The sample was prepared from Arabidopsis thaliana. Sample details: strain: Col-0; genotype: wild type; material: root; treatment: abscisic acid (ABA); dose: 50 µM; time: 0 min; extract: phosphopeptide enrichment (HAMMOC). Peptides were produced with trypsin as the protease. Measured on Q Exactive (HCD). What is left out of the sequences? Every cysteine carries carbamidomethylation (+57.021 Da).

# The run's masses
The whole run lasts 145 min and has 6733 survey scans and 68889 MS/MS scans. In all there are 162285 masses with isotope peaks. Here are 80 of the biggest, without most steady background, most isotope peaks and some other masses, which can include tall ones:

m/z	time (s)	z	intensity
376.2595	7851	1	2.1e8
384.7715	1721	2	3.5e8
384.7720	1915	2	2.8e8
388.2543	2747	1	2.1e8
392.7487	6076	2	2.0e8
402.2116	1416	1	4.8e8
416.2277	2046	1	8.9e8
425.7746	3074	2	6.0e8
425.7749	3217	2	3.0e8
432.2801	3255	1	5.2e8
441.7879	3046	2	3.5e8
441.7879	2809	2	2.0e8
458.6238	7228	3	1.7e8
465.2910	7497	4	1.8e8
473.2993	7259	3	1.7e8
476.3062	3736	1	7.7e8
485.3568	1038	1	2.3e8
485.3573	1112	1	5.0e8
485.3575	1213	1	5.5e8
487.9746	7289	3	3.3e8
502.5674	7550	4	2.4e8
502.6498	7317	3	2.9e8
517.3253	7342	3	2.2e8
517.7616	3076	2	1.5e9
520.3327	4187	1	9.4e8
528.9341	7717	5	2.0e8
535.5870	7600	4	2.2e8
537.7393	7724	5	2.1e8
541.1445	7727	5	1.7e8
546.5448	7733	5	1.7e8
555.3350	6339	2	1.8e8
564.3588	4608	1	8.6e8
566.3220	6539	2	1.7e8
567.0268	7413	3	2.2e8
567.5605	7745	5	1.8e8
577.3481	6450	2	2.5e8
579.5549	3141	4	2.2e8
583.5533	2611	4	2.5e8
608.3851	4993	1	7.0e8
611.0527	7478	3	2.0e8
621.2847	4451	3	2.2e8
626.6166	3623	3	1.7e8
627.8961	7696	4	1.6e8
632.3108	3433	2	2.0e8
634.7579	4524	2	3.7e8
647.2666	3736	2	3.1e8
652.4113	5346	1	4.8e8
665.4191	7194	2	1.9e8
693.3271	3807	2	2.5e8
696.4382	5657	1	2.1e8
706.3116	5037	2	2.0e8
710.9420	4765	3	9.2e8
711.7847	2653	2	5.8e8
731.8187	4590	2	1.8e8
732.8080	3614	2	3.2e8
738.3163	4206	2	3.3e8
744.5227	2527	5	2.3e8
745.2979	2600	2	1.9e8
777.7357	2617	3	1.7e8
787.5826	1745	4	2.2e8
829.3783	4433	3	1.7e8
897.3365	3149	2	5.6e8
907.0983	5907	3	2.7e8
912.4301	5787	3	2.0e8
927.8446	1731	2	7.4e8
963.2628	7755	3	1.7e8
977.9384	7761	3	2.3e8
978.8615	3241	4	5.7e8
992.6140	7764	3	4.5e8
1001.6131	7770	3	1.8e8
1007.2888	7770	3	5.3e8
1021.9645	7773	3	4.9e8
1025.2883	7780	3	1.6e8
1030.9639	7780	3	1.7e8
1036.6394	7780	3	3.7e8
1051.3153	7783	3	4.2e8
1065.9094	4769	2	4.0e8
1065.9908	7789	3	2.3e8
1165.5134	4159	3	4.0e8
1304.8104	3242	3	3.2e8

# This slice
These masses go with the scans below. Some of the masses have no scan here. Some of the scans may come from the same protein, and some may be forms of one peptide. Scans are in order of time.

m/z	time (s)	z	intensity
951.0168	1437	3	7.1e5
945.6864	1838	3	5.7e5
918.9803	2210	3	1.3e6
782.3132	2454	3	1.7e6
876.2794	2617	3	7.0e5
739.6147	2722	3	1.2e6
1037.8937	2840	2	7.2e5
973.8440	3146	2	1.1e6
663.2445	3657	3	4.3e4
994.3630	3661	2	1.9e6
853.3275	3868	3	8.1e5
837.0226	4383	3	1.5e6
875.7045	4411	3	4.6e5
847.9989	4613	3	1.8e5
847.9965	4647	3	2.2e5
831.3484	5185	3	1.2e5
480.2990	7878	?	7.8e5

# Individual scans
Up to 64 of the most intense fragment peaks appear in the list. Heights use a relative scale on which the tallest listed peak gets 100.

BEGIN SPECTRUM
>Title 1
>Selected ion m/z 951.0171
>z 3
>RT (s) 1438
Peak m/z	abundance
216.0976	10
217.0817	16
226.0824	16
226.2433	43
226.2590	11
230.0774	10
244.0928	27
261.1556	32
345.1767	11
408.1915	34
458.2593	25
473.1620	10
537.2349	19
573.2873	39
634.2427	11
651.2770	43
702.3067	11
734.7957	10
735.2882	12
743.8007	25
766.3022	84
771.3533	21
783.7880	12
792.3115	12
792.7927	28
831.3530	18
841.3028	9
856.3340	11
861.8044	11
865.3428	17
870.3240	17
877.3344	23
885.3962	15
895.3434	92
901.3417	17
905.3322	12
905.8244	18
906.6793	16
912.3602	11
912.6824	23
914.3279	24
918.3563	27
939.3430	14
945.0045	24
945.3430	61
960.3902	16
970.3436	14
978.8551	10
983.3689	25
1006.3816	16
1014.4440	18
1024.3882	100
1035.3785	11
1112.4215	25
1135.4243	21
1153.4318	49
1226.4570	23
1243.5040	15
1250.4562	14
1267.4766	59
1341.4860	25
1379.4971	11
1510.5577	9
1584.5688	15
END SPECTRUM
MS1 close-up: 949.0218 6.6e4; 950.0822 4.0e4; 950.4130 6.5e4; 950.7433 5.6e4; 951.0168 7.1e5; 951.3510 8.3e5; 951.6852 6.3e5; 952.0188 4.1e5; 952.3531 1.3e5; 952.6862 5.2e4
Interpretation: SEKLDS[+79.9663]ENENDNENEEEDNEM[+15.9949]NK [high]
Peaks accounted for:
261.16  y2
408.19  y3
537.23  y4
651.28  y5
766.30  y6
895.34  y7
1024.39  y8
1153.43  y9
1267.48  y10
634.24  y10(2+)
1510.56  y12
870.32  y14(2+)
217.08  b2
345.18  b3
458.26  b4
573.29  b5
983.37  b8
1112.42  b9
1226.46  b10
1341.49  b11
1584.57  b13
792.79  b13(2+)
914.33  b15(2+)
978.86  b16(2+)
702.31  y6-64
831.35  y7-64
877.33  y7-18
960.39  y8-64
1006.38  y8-18
1135.42  y9-18
1250.46  y10-17
1379.50  y11-17
861.80  y14-17(2+)
771.35  b7-98
885.40  b8-98
1014.44  b9-98
1243.50  b11-98
743.80  b13-98(2+)
783.79  b13-18(2+)
841.30  b14-17(2+)
865.34  b15-98(2+)
905.33  b15-18(2+)
905.82  b15-17(2+)
970.34  b16-17(2+)
918.36  precursor-98(3+)
945.00  precursor-18(3+)
945.34  precursor-17(3+)
216.10  EN-28 internal
226.08  EN-18 internal
230.08  ND internal
244.09  EN internal
473.16  NEND internal

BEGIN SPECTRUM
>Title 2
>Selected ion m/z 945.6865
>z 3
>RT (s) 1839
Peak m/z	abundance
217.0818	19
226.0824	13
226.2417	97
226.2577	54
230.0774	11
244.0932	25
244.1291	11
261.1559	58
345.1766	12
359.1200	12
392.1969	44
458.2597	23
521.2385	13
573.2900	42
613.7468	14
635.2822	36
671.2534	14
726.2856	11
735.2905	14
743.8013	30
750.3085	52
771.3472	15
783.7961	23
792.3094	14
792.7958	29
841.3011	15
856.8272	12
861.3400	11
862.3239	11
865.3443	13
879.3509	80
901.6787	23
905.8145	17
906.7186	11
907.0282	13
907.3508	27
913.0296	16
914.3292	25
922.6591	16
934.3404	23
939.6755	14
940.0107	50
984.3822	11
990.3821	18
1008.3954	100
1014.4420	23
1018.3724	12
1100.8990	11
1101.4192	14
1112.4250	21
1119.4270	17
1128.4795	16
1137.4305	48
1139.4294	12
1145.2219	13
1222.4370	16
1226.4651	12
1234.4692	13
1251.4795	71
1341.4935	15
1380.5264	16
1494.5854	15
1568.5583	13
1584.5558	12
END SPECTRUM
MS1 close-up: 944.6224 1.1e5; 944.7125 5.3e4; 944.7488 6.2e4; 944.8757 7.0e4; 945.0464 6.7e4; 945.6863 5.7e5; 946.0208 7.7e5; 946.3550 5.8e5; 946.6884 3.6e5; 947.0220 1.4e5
Relative to scan 1, the neutral mass is about 15.99 Da lighter. Shared peaks include scan 1's b5, b9, b10, b11, b13, b13(2+), b15(2+) and y2. Shifted by that mass: scan 1's y3 to 392.20, y4 to 521.24, y5 to 635.28, y6 to 750.31, y7 to 879.35.
Interpretation: SEKLDS[+79.9663]ENENDNENEEEDNEMNK [high]
Peaks accounted for:
261.16  y2
392.20  y3
521.24  y4
635.28  y5
750.31  y6
879.35  y7
1008.40  y8
1137.43  y9
1251.48  y10
1380.53  y11
1494.59  y12
862.32  y14(2+)
217.08  b2
345.18  b3
458.26  b4
573.29  b5
1112.43  b9
1226.47  b10
1341.49  b11
671.25  b11(2+)
1584.56  b13
792.80  b13(2+)
914.33  b15(2+)
1100.90  b18(2+)
1222.44  b20(2+)
244.13  y2-17
861.34  y7-18
990.38  y8-18
1119.43  y9-18
1234.47  y10-17
771.35  b7-98
1014.44  b9-98
1128.48  b10-98
743.80  b13-98(2+)
783.80  b13-18(2+)
841.30  b14-17(2+)
865.34  b15-98(2+)
905.81  b15-17(2+)
913.03  precursor-98(3+)
939.68  precursor-18(3+)
940.01  precursor-17(3+)
226.08  EN-18 internal
230.08  ND internal
244.09  EN internal
359.12  END internal

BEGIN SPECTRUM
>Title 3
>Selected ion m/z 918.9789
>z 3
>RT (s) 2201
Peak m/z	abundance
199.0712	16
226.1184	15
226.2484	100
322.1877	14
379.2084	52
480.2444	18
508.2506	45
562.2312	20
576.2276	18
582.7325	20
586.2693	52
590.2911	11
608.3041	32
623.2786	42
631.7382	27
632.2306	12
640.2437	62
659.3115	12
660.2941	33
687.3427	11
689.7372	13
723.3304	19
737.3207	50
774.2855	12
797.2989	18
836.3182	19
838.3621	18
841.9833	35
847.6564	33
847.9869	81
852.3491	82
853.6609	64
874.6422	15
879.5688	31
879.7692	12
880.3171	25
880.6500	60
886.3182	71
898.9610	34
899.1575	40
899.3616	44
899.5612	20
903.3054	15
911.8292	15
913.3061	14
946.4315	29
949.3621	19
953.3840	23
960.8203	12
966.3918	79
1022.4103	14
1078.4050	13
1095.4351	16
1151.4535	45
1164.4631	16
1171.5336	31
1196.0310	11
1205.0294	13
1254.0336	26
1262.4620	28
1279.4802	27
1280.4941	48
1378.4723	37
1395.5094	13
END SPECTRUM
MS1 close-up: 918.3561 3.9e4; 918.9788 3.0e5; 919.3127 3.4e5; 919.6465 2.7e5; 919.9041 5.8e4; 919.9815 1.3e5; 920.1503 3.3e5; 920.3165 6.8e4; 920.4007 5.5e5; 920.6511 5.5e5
Interpretation: KTSYQDDDS[+79.9663]EEDS[+79.9663]ENDNDEGFR [high]
Peaks accounted for:
322.19  y2
379.21  y3
508.25  y4
623.28  y5
737.32  y6
852.35  y7
966.39  y8
1095.44  y9
480.24  b4
608.30  b5
723.33  b6
838.36  b7
953.38  b8
1378.47  b11
689.74  b11(2+)
949.36  y8-17
1078.41  y9-17
1164.46  y10-98
582.73  y10-98(2+)
1279.48  y11-98
640.24  y11-98(2+)
590.29  b5-18
1022.41  b9-98
1151.45  b10-98
576.23  b10-98(2+)
1280.49  b11-98
1395.51  b12-98
903.31  b15-98(2+)
960.82  b16-98(2+)
886.32  precursor-98(3+)
913.31  precursor-17(3+)

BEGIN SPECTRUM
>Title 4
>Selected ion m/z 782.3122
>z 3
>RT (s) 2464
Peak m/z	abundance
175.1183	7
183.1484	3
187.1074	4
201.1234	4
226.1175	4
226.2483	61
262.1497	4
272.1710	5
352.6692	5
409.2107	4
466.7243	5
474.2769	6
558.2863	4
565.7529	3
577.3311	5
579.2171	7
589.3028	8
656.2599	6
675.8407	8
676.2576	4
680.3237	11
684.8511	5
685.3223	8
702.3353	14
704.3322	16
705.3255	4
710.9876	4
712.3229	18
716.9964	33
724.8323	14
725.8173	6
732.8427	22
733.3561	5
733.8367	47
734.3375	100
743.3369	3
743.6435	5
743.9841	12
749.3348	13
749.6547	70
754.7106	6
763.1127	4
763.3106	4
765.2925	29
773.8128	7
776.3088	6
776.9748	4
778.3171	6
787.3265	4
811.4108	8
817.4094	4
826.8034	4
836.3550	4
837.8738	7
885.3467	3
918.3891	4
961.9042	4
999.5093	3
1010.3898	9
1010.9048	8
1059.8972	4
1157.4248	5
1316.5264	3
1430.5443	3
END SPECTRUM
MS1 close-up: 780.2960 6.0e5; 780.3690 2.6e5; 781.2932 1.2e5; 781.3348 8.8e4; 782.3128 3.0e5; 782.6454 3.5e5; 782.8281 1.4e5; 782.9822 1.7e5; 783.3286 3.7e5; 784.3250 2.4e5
Interpretation: KVSYVES[+79.9663]EDS[+79.9663]EDIDDGKNR [high]
Peaks accounted for:
175.12  y1
474.28  y4
589.30  y5
704.33  y6
352.67  y6(2+)
817.41  y7
409.21  y7(2+)
466.72  y8(2+)
577.33  b5
565.75  y10-98(2+)
885.35  y15-98(2+)
1010.39  y17-98(2+)
1430.54  b12-98
749.65  precursor-98(3+)
776.31  precursor-18(3+)

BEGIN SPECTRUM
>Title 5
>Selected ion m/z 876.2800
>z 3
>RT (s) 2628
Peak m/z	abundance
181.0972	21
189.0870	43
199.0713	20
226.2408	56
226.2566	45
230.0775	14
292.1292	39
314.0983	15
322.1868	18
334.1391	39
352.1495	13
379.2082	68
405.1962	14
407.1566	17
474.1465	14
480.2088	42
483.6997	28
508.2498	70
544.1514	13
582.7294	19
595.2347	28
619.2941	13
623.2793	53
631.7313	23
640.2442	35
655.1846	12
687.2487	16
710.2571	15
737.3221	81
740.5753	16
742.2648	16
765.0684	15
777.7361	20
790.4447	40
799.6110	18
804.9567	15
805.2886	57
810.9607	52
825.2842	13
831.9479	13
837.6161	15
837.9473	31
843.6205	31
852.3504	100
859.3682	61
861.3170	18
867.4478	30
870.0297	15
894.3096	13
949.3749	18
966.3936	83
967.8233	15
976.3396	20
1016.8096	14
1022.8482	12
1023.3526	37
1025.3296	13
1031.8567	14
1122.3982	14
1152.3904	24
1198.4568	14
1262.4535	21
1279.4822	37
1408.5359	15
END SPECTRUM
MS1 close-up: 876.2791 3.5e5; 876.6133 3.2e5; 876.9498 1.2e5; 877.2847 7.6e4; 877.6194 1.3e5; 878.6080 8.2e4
Against scan 3, this peptide measures about 128.10 Da lighter. Shared peaks include that scan's y2, y3, y4, y5, y6, y7 and y8. Moved by the same mass: that scan's b4 to 352.15 (b3 here), b5 to 480.21 (b4 here), b6 to 595.23 (b5 here), b7 to 710.26 (b6 here), b8 to 825.28 (b7 here).
Interpretation: TSYQDDDS[+79.9663]EEDS[+79.9663]ENDNDEGFR [high]
Peaks accounted for:
322.19  y2
379.21  y3
508.25  y4
623.28  y5
737.32  y6
852.35  y7
966.39  y8
483.70  y8(2+)
1016.81  y16(2+)
189.09  b2
352.15  b3
480.21  b4
595.23  b5
710.26  b6
825.28  b7
949.37  y8-17
582.73  y10-98(2+)
1279.48  y11-98
640.24  y11-98(2+)
1408.54  y12-98
967.82  y16-98(2+)
1025.33  y17-98(2+)
334.14  b3-18
894.31  b8-98
1023.35  b9-98
1152.39  b10-98
843.62  precursor-98(3+)
230.08  ND internal
292.13  YQ internal
407.16  YQD internal
474.15  QDDD internal

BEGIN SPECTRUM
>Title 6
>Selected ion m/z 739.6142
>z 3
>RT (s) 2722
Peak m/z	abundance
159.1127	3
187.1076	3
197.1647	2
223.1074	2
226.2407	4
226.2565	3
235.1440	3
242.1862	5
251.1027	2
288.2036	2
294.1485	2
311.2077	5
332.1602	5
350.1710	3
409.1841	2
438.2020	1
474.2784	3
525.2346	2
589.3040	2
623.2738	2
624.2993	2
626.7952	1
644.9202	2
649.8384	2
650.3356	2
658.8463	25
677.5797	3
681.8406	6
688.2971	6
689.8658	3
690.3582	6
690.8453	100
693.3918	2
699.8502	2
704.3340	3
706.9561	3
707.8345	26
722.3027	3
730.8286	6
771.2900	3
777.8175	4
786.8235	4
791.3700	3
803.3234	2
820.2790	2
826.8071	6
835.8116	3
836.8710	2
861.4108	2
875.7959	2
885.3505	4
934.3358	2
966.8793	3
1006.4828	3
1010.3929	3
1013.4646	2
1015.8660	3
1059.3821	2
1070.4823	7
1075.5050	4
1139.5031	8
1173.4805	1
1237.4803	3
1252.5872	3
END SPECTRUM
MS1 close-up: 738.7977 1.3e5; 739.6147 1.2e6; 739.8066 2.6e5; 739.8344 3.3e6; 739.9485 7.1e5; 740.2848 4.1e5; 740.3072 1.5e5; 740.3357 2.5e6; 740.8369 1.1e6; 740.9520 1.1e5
Relative to scan 4, this peptide measures about 128.09 Da lighter. The peaks in common include scan 4's y4, y5 and y6.
Interpretation: VSYVES[+79.9663]EDS[+79.9663]EDIDDGKNR [high]
Peaks accounted for:
474.28  y4
589.30  y5
704.33  y6
820.28  y13(2+)
934.34  y15(2+)
1015.87  y16(2+)
677.58  y16(3+)
1059.38  y17(2+)
187.11  b2
350.17  b3
623.27  y11-98(2+)
771.29  y13-98(2+)
835.81  y14-98(2+)
875.80  y14-18(2+)
885.35  y15-98(2+)
966.88  y16-98(2+)
1010.39  y17-98(2+)
332.16  b3-18
159.11  a2
706.96  precursor-98(3+)

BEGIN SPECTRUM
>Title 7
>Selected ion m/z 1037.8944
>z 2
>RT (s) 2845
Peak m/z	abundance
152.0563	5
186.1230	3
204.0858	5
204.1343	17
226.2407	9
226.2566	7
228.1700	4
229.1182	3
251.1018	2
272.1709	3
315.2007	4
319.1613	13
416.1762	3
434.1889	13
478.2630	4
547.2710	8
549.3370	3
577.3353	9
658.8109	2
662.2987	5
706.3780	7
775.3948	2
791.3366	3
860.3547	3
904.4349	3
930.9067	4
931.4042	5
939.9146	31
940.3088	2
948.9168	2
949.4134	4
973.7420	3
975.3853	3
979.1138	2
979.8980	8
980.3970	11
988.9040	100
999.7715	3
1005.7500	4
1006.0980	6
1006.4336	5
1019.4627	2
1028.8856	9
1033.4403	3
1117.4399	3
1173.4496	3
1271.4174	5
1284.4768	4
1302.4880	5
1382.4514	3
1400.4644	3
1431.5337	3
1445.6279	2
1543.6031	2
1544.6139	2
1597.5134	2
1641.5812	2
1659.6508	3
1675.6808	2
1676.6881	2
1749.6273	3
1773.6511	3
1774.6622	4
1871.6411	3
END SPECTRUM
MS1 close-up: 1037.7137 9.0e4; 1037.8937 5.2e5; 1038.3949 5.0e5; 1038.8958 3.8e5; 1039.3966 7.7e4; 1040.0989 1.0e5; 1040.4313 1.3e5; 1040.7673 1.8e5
Relative to scan 4, the neutral mass is about 270.14 Da lighter. Shared peaks include that scan's b5. Moved by the same mass: that scan's y4 to 204.13 (y2 here), y5 to 319.16 (y3 here), y6 to 434.19 (y4 here), y7 to 547.27 (y5 here).
Interpretation: KVSYVES[+79.9663]EDS[+79.9663]EDIDDGK [high]
Peaks accounted for:
204.13  y2
319.16  y3
434.19  y4
547.27  y5
662.30  y6
791.34  y7
1597.51  y13
228.17  b2
315.20  b3
478.26  b4
577.34  b5
706.38  b6
1117.44  b9
1641.58  b13
1871.64  b15
186.12  y2-18
416.18  y4-18
860.35  y8-98
975.39  y9-98
1271.42  y11-98
1400.46  y12-98
1749.63  y15-98
775.39  b7-98
904.43  b8-98
1019.46  b9-98
1543.60  b13-98
1773.65  b15-98
549.34  a5
988.90  precursor-98(2+)
1028.89  precursor-18(2+)
229.12  VE internal
251.10  SY internal
1544.61  b13-98+i
1774.66  b15-98+i

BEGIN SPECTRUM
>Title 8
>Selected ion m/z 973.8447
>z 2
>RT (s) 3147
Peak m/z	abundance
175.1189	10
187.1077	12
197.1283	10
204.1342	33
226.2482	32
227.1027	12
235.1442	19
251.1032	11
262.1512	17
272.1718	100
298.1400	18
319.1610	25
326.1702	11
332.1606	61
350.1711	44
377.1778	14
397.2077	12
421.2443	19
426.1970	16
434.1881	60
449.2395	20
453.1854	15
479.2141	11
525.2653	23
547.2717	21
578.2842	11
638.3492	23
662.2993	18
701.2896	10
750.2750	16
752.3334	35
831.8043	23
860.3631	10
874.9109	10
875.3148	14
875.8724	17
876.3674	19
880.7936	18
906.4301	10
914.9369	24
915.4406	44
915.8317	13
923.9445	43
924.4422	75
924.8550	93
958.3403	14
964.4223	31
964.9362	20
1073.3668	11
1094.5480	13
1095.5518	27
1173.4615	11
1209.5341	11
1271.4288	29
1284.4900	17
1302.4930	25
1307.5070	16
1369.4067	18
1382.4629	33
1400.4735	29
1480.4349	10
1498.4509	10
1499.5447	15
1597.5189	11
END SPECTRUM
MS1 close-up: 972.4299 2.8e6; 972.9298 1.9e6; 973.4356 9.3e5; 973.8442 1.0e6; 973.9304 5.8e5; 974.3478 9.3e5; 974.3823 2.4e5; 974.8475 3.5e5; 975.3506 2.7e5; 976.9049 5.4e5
Compared with scan 7, the neutral mass is about 128.10 Da lighter. Shared peaks include scan 7's y2, y3, y4, y5, y6 and y13. Shifted by that mass: that scan's b3 to 187.11 (b2 here), b4 to 350.17 (b3 here), b5 to 449.24 (b4 here), b6 to 578.28 (b5 here).
Interpretation: VSYVES[+79.9663]EDS[+79.9663]EDIDDGK [high]
Peaks accounted for:
204.13  y2
319.16  y3
434.19  y4
547.27  y5
662.30  y6
958.34  y8
1073.37  y9
1369.41  y11
1498.45  y12
1597.52  y13
880.79  y14(2+)
187.11  b2
350.17  b3
449.24  b4
578.28  b5
860.36  y8-98
1271.43  y11-98
1400.47  y12-98
1480.43  y12-18
1499.54  y13-98
750.28  y13-98(2+)
831.80  y14-98(2+)
875.31  y15-98(2+)
332.16  b3-18
421.24  a4
924.86  precursor-98(2+)
251.10  SY internal
479.21  SYVE internal

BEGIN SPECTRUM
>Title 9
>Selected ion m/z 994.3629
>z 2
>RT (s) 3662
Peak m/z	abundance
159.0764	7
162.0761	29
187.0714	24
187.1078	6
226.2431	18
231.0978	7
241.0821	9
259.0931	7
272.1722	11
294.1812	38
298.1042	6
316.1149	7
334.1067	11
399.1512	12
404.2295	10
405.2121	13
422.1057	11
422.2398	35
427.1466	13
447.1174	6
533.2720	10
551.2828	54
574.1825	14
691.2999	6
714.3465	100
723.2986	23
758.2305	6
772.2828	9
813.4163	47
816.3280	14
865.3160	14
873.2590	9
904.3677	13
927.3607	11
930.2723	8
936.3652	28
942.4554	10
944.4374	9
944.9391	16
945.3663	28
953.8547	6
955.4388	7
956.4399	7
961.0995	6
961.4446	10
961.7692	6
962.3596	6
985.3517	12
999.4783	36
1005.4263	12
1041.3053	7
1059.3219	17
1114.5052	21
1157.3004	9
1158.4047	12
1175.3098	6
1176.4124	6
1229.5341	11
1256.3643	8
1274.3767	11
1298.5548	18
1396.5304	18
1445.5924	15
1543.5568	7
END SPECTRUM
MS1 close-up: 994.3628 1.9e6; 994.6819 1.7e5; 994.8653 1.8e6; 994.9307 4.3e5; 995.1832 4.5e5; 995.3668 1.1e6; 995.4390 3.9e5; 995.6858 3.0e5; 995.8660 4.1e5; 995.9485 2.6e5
Interpretation: EEGEM[+15.9949]S[+79.9663]DDGEVYEQFK [high]
Peaks accounted for:
294.18  y2
422.24  y3
551.28  y4
714.35  y5
813.42  y6
942.46  y7
999.48  y8
1114.51  y9
1229.53  y10
1396.53  y11
1543.56  y12
772.28  y12(2+)
865.32  y14(2+)
259.09  b2
316.11  b3
1175.31  b10
1274.38  b11
404.23  y3-18
405.21  y3-17
533.27  y4-18
1298.55  y11-98
1445.59  y12-98
723.30  y12-98(2+)
816.33  y14-98(2+)
241.08  b2-18
298.10  b3-18
427.15  b4-18
574.18  b5-18
1157.30  b10-18
1256.36  b11-18
231.10  a2
945.37  precursor-98(2+)
962.36  precursor-64(2+)
985.35  precursor-18(2+)
159.08  EG-28 internal
187.07  EG internal
334.11  GEM[+15.9949] internal

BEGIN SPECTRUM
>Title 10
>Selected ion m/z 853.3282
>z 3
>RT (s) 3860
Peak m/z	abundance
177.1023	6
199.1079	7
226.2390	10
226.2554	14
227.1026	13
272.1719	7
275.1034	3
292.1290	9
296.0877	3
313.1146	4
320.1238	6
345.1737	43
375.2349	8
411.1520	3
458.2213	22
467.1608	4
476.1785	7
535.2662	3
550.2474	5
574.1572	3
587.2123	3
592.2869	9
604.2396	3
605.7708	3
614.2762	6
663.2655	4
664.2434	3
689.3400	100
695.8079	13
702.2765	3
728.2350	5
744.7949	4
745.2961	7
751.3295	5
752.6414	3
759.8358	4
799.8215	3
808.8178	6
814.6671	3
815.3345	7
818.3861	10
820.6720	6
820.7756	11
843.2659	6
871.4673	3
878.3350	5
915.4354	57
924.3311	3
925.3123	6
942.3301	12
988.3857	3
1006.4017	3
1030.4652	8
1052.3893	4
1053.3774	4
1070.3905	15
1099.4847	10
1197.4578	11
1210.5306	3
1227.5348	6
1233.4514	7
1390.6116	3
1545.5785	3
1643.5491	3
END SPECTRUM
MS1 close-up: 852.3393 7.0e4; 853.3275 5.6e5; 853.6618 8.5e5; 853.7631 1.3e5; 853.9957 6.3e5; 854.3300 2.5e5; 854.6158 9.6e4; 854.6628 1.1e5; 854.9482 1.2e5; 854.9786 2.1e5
Interpretation: GFDM[+15.9949]NM[+15.9949]DVQYQS[+79.9663]DPEPGCSIR [high]
Peaks accounted for:
375.23  y3
535.27  y4
592.29  y5
689.34  y6
345.17  y6(2+)
818.39  y7
915.44  y8
458.22  y8(2+)
1030.47  y9
1197.46  y10
663.27  y11(2+)
744.79  y12(2+)
808.82  y13(2+)
320.12  b3
467.16  b4
728.24  b6
843.27  b7
942.33  b8
1070.39  b9
1233.45  b10
1643.55  b13
1099.48  y10-98
550.25  y10-98(2+)
1227.53  y11-98
614.28  y11-98(2+)
1390.61  y12-98
695.81  y12-98(2+)
759.84  y13-98(2+)
799.82  y13-18(2+)
664.24  b6-64
878.34  b8-64
924.33  b8-18
925.31  b8-17
1052.39  b9-18
177.10  a2
292.13  a3
820.67  precursor-98(3+)
199.11  PE-28 internal
227.10  PE internal
476.18  NM[+15.9949]DV internal
574.16  YQS[+79.9663]D internal
745.30  y12(2+)+i

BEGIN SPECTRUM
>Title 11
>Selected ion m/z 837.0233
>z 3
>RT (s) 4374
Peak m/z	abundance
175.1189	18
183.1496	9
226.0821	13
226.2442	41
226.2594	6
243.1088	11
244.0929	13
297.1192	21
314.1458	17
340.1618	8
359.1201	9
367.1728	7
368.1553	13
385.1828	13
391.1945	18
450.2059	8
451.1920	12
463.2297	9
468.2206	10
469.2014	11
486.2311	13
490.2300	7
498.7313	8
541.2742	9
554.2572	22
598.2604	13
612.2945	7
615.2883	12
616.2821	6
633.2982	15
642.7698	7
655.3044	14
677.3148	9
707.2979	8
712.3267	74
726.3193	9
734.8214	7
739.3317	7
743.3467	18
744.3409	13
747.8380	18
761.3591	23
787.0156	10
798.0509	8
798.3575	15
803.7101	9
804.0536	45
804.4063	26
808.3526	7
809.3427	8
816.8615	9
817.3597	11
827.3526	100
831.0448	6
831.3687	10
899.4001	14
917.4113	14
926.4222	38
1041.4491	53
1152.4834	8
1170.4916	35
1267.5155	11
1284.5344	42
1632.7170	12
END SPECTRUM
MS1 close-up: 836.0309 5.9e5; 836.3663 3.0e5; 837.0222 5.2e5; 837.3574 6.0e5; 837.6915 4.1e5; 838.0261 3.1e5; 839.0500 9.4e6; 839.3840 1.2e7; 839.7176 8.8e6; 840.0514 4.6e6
Interpretation: QNAATFQSS[+79.9663]PLNEDVDGTYSER [fairly high]; QNAATFQS[+79.9663]SPLNEDVDGTYSER [very low]
Peaks accounted for (top candidate):
175.12  y1
391.19  y3
554.26  y4
655.30  y5
712.33  y6
827.35  y7
926.42  y8
1041.45  y9
1170.49  y10
1284.53  y11
642.77  y11(2+)
747.84  y13(2+)
243.11  b2
314.15  b3
385.18  b4
486.23  b5
633.30  b6
761.36  b7
809.34  y7-18
1152.48  y10-18
1267.52  y11-17
739.33  y13-17(2+)
226.08  b2-17
297.12  b3-17
367.17  b4-18
368.16  b4-17
468.22  b5-18
469.20  b5-17
615.29  b6-18
743.35  b7-18
831.37  b8-17
917.41  b9-98
244.09  NE internal
359.12  NED internal

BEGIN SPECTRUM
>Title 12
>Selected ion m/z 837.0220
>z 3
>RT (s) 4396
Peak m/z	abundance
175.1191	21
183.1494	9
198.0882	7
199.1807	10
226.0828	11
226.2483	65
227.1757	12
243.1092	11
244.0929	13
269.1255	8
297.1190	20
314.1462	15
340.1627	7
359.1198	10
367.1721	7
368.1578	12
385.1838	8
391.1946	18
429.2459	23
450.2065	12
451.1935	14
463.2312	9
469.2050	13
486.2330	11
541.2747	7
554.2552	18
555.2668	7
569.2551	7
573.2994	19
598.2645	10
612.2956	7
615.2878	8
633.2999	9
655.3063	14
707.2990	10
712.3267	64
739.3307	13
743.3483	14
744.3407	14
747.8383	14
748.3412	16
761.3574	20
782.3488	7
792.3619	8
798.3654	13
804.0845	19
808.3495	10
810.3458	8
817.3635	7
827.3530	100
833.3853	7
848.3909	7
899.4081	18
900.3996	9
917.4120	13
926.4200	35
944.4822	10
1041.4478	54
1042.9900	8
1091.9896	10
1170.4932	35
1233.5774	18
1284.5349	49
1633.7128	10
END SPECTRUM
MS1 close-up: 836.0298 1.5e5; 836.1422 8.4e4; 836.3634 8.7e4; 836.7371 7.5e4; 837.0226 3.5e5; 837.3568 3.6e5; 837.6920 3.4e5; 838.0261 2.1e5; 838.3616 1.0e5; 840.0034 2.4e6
The same precursor as scan 11 and at about the same time. Shared peaks include scan 11's y5, y6, y7, y8, y9, y10, y11 and y13(2+).
Interpretation: QNAATFQSS[+79.9663]PLNEDVDGTYSER [high]
Peaks accounted for:
175.12  y1
391.19  y3
554.26  y4
655.31  y5
712.33  y6
827.35  y7
926.42  y8
1041.45  y9
1170.49  y10
1284.53  y11
747.84  y13(2+)
243.11  b2
314.15  b3
385.18  b4
486.23  b5
633.30  b6
761.36  b7
848.39  b8
739.33  y13-17(2+)
782.35  y14-98(2+)
226.08  b2-17
297.12  b3-17
367.17  b4-18
368.16  b4-17
469.21  b5-17
615.29  b6-18
743.35  b7-18
917.41  b9-98
244.09  NE internal
359.12  NED internal
569.26  PLNED internal
748.34  y13(2+)+i

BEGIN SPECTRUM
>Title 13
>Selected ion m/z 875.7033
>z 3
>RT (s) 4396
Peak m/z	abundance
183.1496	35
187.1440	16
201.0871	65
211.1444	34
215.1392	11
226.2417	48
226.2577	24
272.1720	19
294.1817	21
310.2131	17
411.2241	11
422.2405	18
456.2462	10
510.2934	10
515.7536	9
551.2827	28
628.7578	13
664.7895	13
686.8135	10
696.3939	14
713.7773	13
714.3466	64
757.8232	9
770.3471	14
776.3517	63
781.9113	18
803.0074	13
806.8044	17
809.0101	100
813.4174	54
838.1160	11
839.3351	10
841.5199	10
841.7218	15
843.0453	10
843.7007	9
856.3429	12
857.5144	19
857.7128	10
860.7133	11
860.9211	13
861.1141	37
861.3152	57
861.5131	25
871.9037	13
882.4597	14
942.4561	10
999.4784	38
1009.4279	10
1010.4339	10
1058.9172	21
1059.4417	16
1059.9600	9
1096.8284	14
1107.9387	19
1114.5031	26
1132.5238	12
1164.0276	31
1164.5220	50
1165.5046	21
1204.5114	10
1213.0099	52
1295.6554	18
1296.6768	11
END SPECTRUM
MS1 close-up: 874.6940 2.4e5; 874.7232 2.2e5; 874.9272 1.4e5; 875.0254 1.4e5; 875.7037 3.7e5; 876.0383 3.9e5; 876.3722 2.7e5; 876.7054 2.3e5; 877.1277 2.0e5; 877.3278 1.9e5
Against scan 9, the neutral mass is about 637.38 Da heavier. Shared peaks include that scan's y2, y3, y4, y5, y6, y7, y8 and y9.
Interpretation: AEPLVKEEGEM[+15.9949]S[+79.9663]DDGEVYEQFK [high]
Peaks accounted for:
294.18  y2
422.24  y3
551.28  y4
714.35  y5
813.42  y6
942.46  y7
999.48  y8
1114.50  y9
1107.94  y18(2+)
1213.01  y20(2+)
809.01  y20(3+)
201.09  b2
411.22  b4
510.29  b5
1009.43  y17-98(2+)
1164.03  y20-98(2+)
843.05  precursor-98(3+)
310.21  PLV internal
696.39  PLVKEE internal
1164.52  y20-98(2+)+i

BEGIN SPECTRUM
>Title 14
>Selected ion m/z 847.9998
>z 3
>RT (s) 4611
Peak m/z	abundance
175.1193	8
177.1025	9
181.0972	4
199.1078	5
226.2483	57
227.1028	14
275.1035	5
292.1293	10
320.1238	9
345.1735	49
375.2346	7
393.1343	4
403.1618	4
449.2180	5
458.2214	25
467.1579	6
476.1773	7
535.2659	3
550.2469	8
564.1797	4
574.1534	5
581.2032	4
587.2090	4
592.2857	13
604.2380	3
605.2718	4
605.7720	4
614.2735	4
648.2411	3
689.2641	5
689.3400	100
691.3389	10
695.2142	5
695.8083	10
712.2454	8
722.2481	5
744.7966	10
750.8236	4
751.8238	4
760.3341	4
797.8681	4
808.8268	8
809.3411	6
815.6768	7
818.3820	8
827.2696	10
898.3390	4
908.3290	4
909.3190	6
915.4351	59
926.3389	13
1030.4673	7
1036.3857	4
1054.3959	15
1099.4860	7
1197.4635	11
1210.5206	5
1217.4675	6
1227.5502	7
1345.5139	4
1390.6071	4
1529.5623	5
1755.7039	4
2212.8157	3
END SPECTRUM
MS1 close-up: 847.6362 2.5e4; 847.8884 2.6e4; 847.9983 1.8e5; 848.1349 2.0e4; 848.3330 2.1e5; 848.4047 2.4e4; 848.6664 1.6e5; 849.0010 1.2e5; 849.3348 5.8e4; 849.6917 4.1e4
Compared with scan 10, this peptide measures about 15.99 Da lighter. Recurring here: scan 10's y6(2+), y7, y8, y8(2+), y9, y10, y12(2+) and y13(2+). Shifted by that mass: scan 10's b6 to 712.25, b7 to 827.27, b8 to 926.34, b9 to 1054.40, b10 to 1217.47.
Interpretation: GFDM[+15.9949]NMDVQYQS[+79.9663]DPEPGCSIR [high]
Peaks accounted for:
175.12  y1
375.23  y3
535.27  y4
592.29  y5
689.34  y6
345.17  y6(2+)
818.38  y7
915.44  y8
458.22  y8(2+)
1030.47  y9
1197.46  y10
744.80  y12(2+)
808.83  y13(2+)
320.12  b3
467.16  b4
581.20  b5
712.25  b6
827.27  b7
926.34  b8
1054.40  b9
1217.47  b10
1345.51  b11
449.22  y8-18(2+)
1099.49  y10-98
550.25  y10-98(2+)
1227.55  y11-98
614.27  y11-98(2+)
1390.61  y12-98
695.81  y12-98(2+)
403.16  b4-64
564.18  b5-17
648.24  b6-64
695.21  b6-17
908.33  b8-18
909.32  b8-17
1036.39  b9-18
1529.56  b13-98
177.10  a2
292.13  a3
898.34  a8
199.11  PE-28 internal
227.10  PE internal
574.15  YQS[+79.9663]D internal

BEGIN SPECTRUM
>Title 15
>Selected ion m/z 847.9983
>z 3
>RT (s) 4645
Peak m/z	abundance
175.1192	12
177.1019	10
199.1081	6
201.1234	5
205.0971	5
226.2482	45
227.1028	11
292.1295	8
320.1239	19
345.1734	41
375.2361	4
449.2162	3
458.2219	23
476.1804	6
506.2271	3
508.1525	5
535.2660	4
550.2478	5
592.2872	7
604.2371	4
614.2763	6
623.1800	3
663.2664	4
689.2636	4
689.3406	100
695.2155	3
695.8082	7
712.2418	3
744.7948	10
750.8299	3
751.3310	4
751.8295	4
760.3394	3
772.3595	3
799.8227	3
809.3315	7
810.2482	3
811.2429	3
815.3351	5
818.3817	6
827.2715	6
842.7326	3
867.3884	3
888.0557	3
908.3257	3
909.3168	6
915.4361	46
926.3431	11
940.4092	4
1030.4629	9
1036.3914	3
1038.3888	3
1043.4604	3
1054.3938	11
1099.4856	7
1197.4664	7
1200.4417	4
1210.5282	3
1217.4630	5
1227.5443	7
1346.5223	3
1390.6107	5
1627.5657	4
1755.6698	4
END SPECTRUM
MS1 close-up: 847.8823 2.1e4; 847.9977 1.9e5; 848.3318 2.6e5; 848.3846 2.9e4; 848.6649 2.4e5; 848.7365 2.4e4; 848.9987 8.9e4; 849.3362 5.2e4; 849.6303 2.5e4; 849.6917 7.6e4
The same precursor as scan 14. A modification may sit on another residue here, which would move the fragments between the two sites. Recurring here: scan 14's y6, y6(2+), y7, y8, y8(2+), y9, y10 and y12(2+).
Interpretation: GFDMNM[+15.9949]DVQYQS[+79.9663]DPEPGCSIR [medium]; GFDM[+15.9949]NMDVQYQS[+79.9663]DPEPGCSIR [very low]
Peaks accounted for (top candidate):
175.12  y1
375.24  y3
535.27  y4
592.29  y5
689.34  y6
345.17  y6(2+)
818.38  y7
915.44  y8
458.22  y8(2+)
1030.46  y9
1197.47  y10
663.27  y11(2+)
744.79  y12(2+)
205.10  b2
320.12  b3
712.24  b6
827.27  b7
926.34  b8
1054.39  b9
1217.46  b10
449.22  y8-18(2+)
1099.49  y10-98
550.25  y10-98(2+)
1227.54  y11-98
614.28  y11-98(2+)
1390.61  y12-98
695.81  y12-98(2+)
799.82  y13-18(2+)
940.41  y16-98(2+)
695.22  b6-17
810.25  b7-17
908.33  b8-18
909.32  b8-17
1036.39  b9-18
1200.44  b10-17
1755.67  b15-98
177.10  a2
292.13  a3
815.34  precursor-98(3+)
199.11  PE-28 internal
201.12  SI internal
227.10  PE internal
476.18  NM[+15.9949]DV internal
506.23  DVQY internal
508.15  DMNM[+15.9949] internal

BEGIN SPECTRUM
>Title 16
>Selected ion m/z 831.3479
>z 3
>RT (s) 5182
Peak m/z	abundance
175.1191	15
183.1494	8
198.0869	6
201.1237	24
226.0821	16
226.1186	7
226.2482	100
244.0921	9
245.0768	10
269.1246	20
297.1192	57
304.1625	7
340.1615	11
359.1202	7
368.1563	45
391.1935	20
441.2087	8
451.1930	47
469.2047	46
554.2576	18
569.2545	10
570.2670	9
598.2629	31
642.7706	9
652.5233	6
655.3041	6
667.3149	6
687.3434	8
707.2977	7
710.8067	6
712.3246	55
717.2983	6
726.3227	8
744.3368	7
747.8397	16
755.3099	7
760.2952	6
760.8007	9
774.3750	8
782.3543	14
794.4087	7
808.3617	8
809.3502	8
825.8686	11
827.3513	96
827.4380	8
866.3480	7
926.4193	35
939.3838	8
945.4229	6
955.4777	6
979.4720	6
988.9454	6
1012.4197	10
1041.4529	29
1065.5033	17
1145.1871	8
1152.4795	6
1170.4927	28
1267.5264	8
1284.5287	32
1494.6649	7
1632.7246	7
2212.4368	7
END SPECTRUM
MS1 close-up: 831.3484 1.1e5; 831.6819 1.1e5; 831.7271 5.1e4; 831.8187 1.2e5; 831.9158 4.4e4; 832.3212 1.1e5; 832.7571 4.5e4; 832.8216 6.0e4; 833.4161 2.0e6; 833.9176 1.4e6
Compared with scan 12, the neutral mass is about 17.02 Da lighter. The peaks in common include scan 12's y5, y6, y7, y8, y9, y10, y11 and y13(2+). Shifted by that mass: that scan's b2 to 226.08, b3 to 297.12, b4 to 368.16, b5 to 469.20, b7 to 744.34.
Interpretation: [-17.0265]-QNAATFQSS[+79.9663]PLNEDVDGTYSER [high]
Peaks accounted for:
175.12  y1
304.16  y2
391.19  y3
554.26  y4
655.30  y5
712.32  y6
827.35  y7
926.42  y8
1041.45  y9
1170.49  y10
1284.53  y11
642.77  y11(2+)
1494.66  y13
747.84  y13(2+)
1012.42  y17(2+)
226.08  b2
297.12  b3
368.16  b4
469.20  b5
744.34  b7
809.35  y7-18
1152.48  y10-18
782.35  y14-98(2+)
825.87  y15-98(2+)
866.35  y15-17(2+)
451.19  b5-18
598.26  b6-18
726.32  b7-18
198.09  a2
269.12  a3
340.16  a4
441.21  a5
244.09  NE internal
245.08  ED internal
359.12  NED internal
569.25  PLNED internal

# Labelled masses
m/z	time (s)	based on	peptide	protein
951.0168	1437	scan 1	SEKLDS[+79.9663]ENENDNENEEEDNEM[+15.9949]NK	CHR5
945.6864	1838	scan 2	SEKLDS[+79.9663]ENENDNENEEEDNEMNK	CHR5
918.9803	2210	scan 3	KTSYQDDDS[+79.9663]EEDS[+79.9663]ENDNDEGFR	CHR5
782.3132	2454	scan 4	KVSYVES[+79.9663]EDS[+79.9663]EDIDDGKNR	CHR5
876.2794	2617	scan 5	TSYQDDDS[+79.9663]EEDS[+79.9663]ENDNDEGFR	CHR5
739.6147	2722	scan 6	VSYVES[+79.9663]EDS[+79.9663]EDIDDGKNR	CHR5
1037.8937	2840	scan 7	KVSYVES[+79.9663]EDS[+79.9663]EDIDDGK	CHR5
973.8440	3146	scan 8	VSYVES[+79.9663]EDS[+79.9663]EDIDDGK	CHR5
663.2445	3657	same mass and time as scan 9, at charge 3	EEGEM[+15.9949]S[+79.9663]DDGEVYEQFK	CHR5
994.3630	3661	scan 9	EEGEM[+15.9949]S[+79.9663]DDGEVYEQFK	CHR5
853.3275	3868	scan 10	GFDM[+15.9949]NM[+15.9949]DVQYQS[+79.9663]DPEPGCSIR	CHR5
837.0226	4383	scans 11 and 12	QNAATFQSS[+79.9663]PLNEDVDGTYSER	CHR5
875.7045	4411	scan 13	AEPLVKEEGEM[+15.9949]S[+79.9663]DDGEVYEQFK	CHR5
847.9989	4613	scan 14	GFDM[+15.9949]NMDVQYQS[+79.9663]DPEPGCSIR	CHR5
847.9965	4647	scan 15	GFDMNM[+15.9949]DVQYQS[+79.9663]DPEPGCSIR (site uncertain)	CHR5
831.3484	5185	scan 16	[-17.0265]-QNAATFQSS[+79.9663]PLNEDVDGTYSER	CHR5
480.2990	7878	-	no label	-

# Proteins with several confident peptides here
- Scans 1, 2, 3, 4, 5, 6, 7, 8, 9, 10, 11, 12, 13, 14, 15 and 16: 11 peptides of Protein CHROMATIN REMODELING 5 (CHR5, F4IV99). These scans cover residues 24-66, 139-161, 333-354, 389-407 and 1512-1533 of its 1724 residues.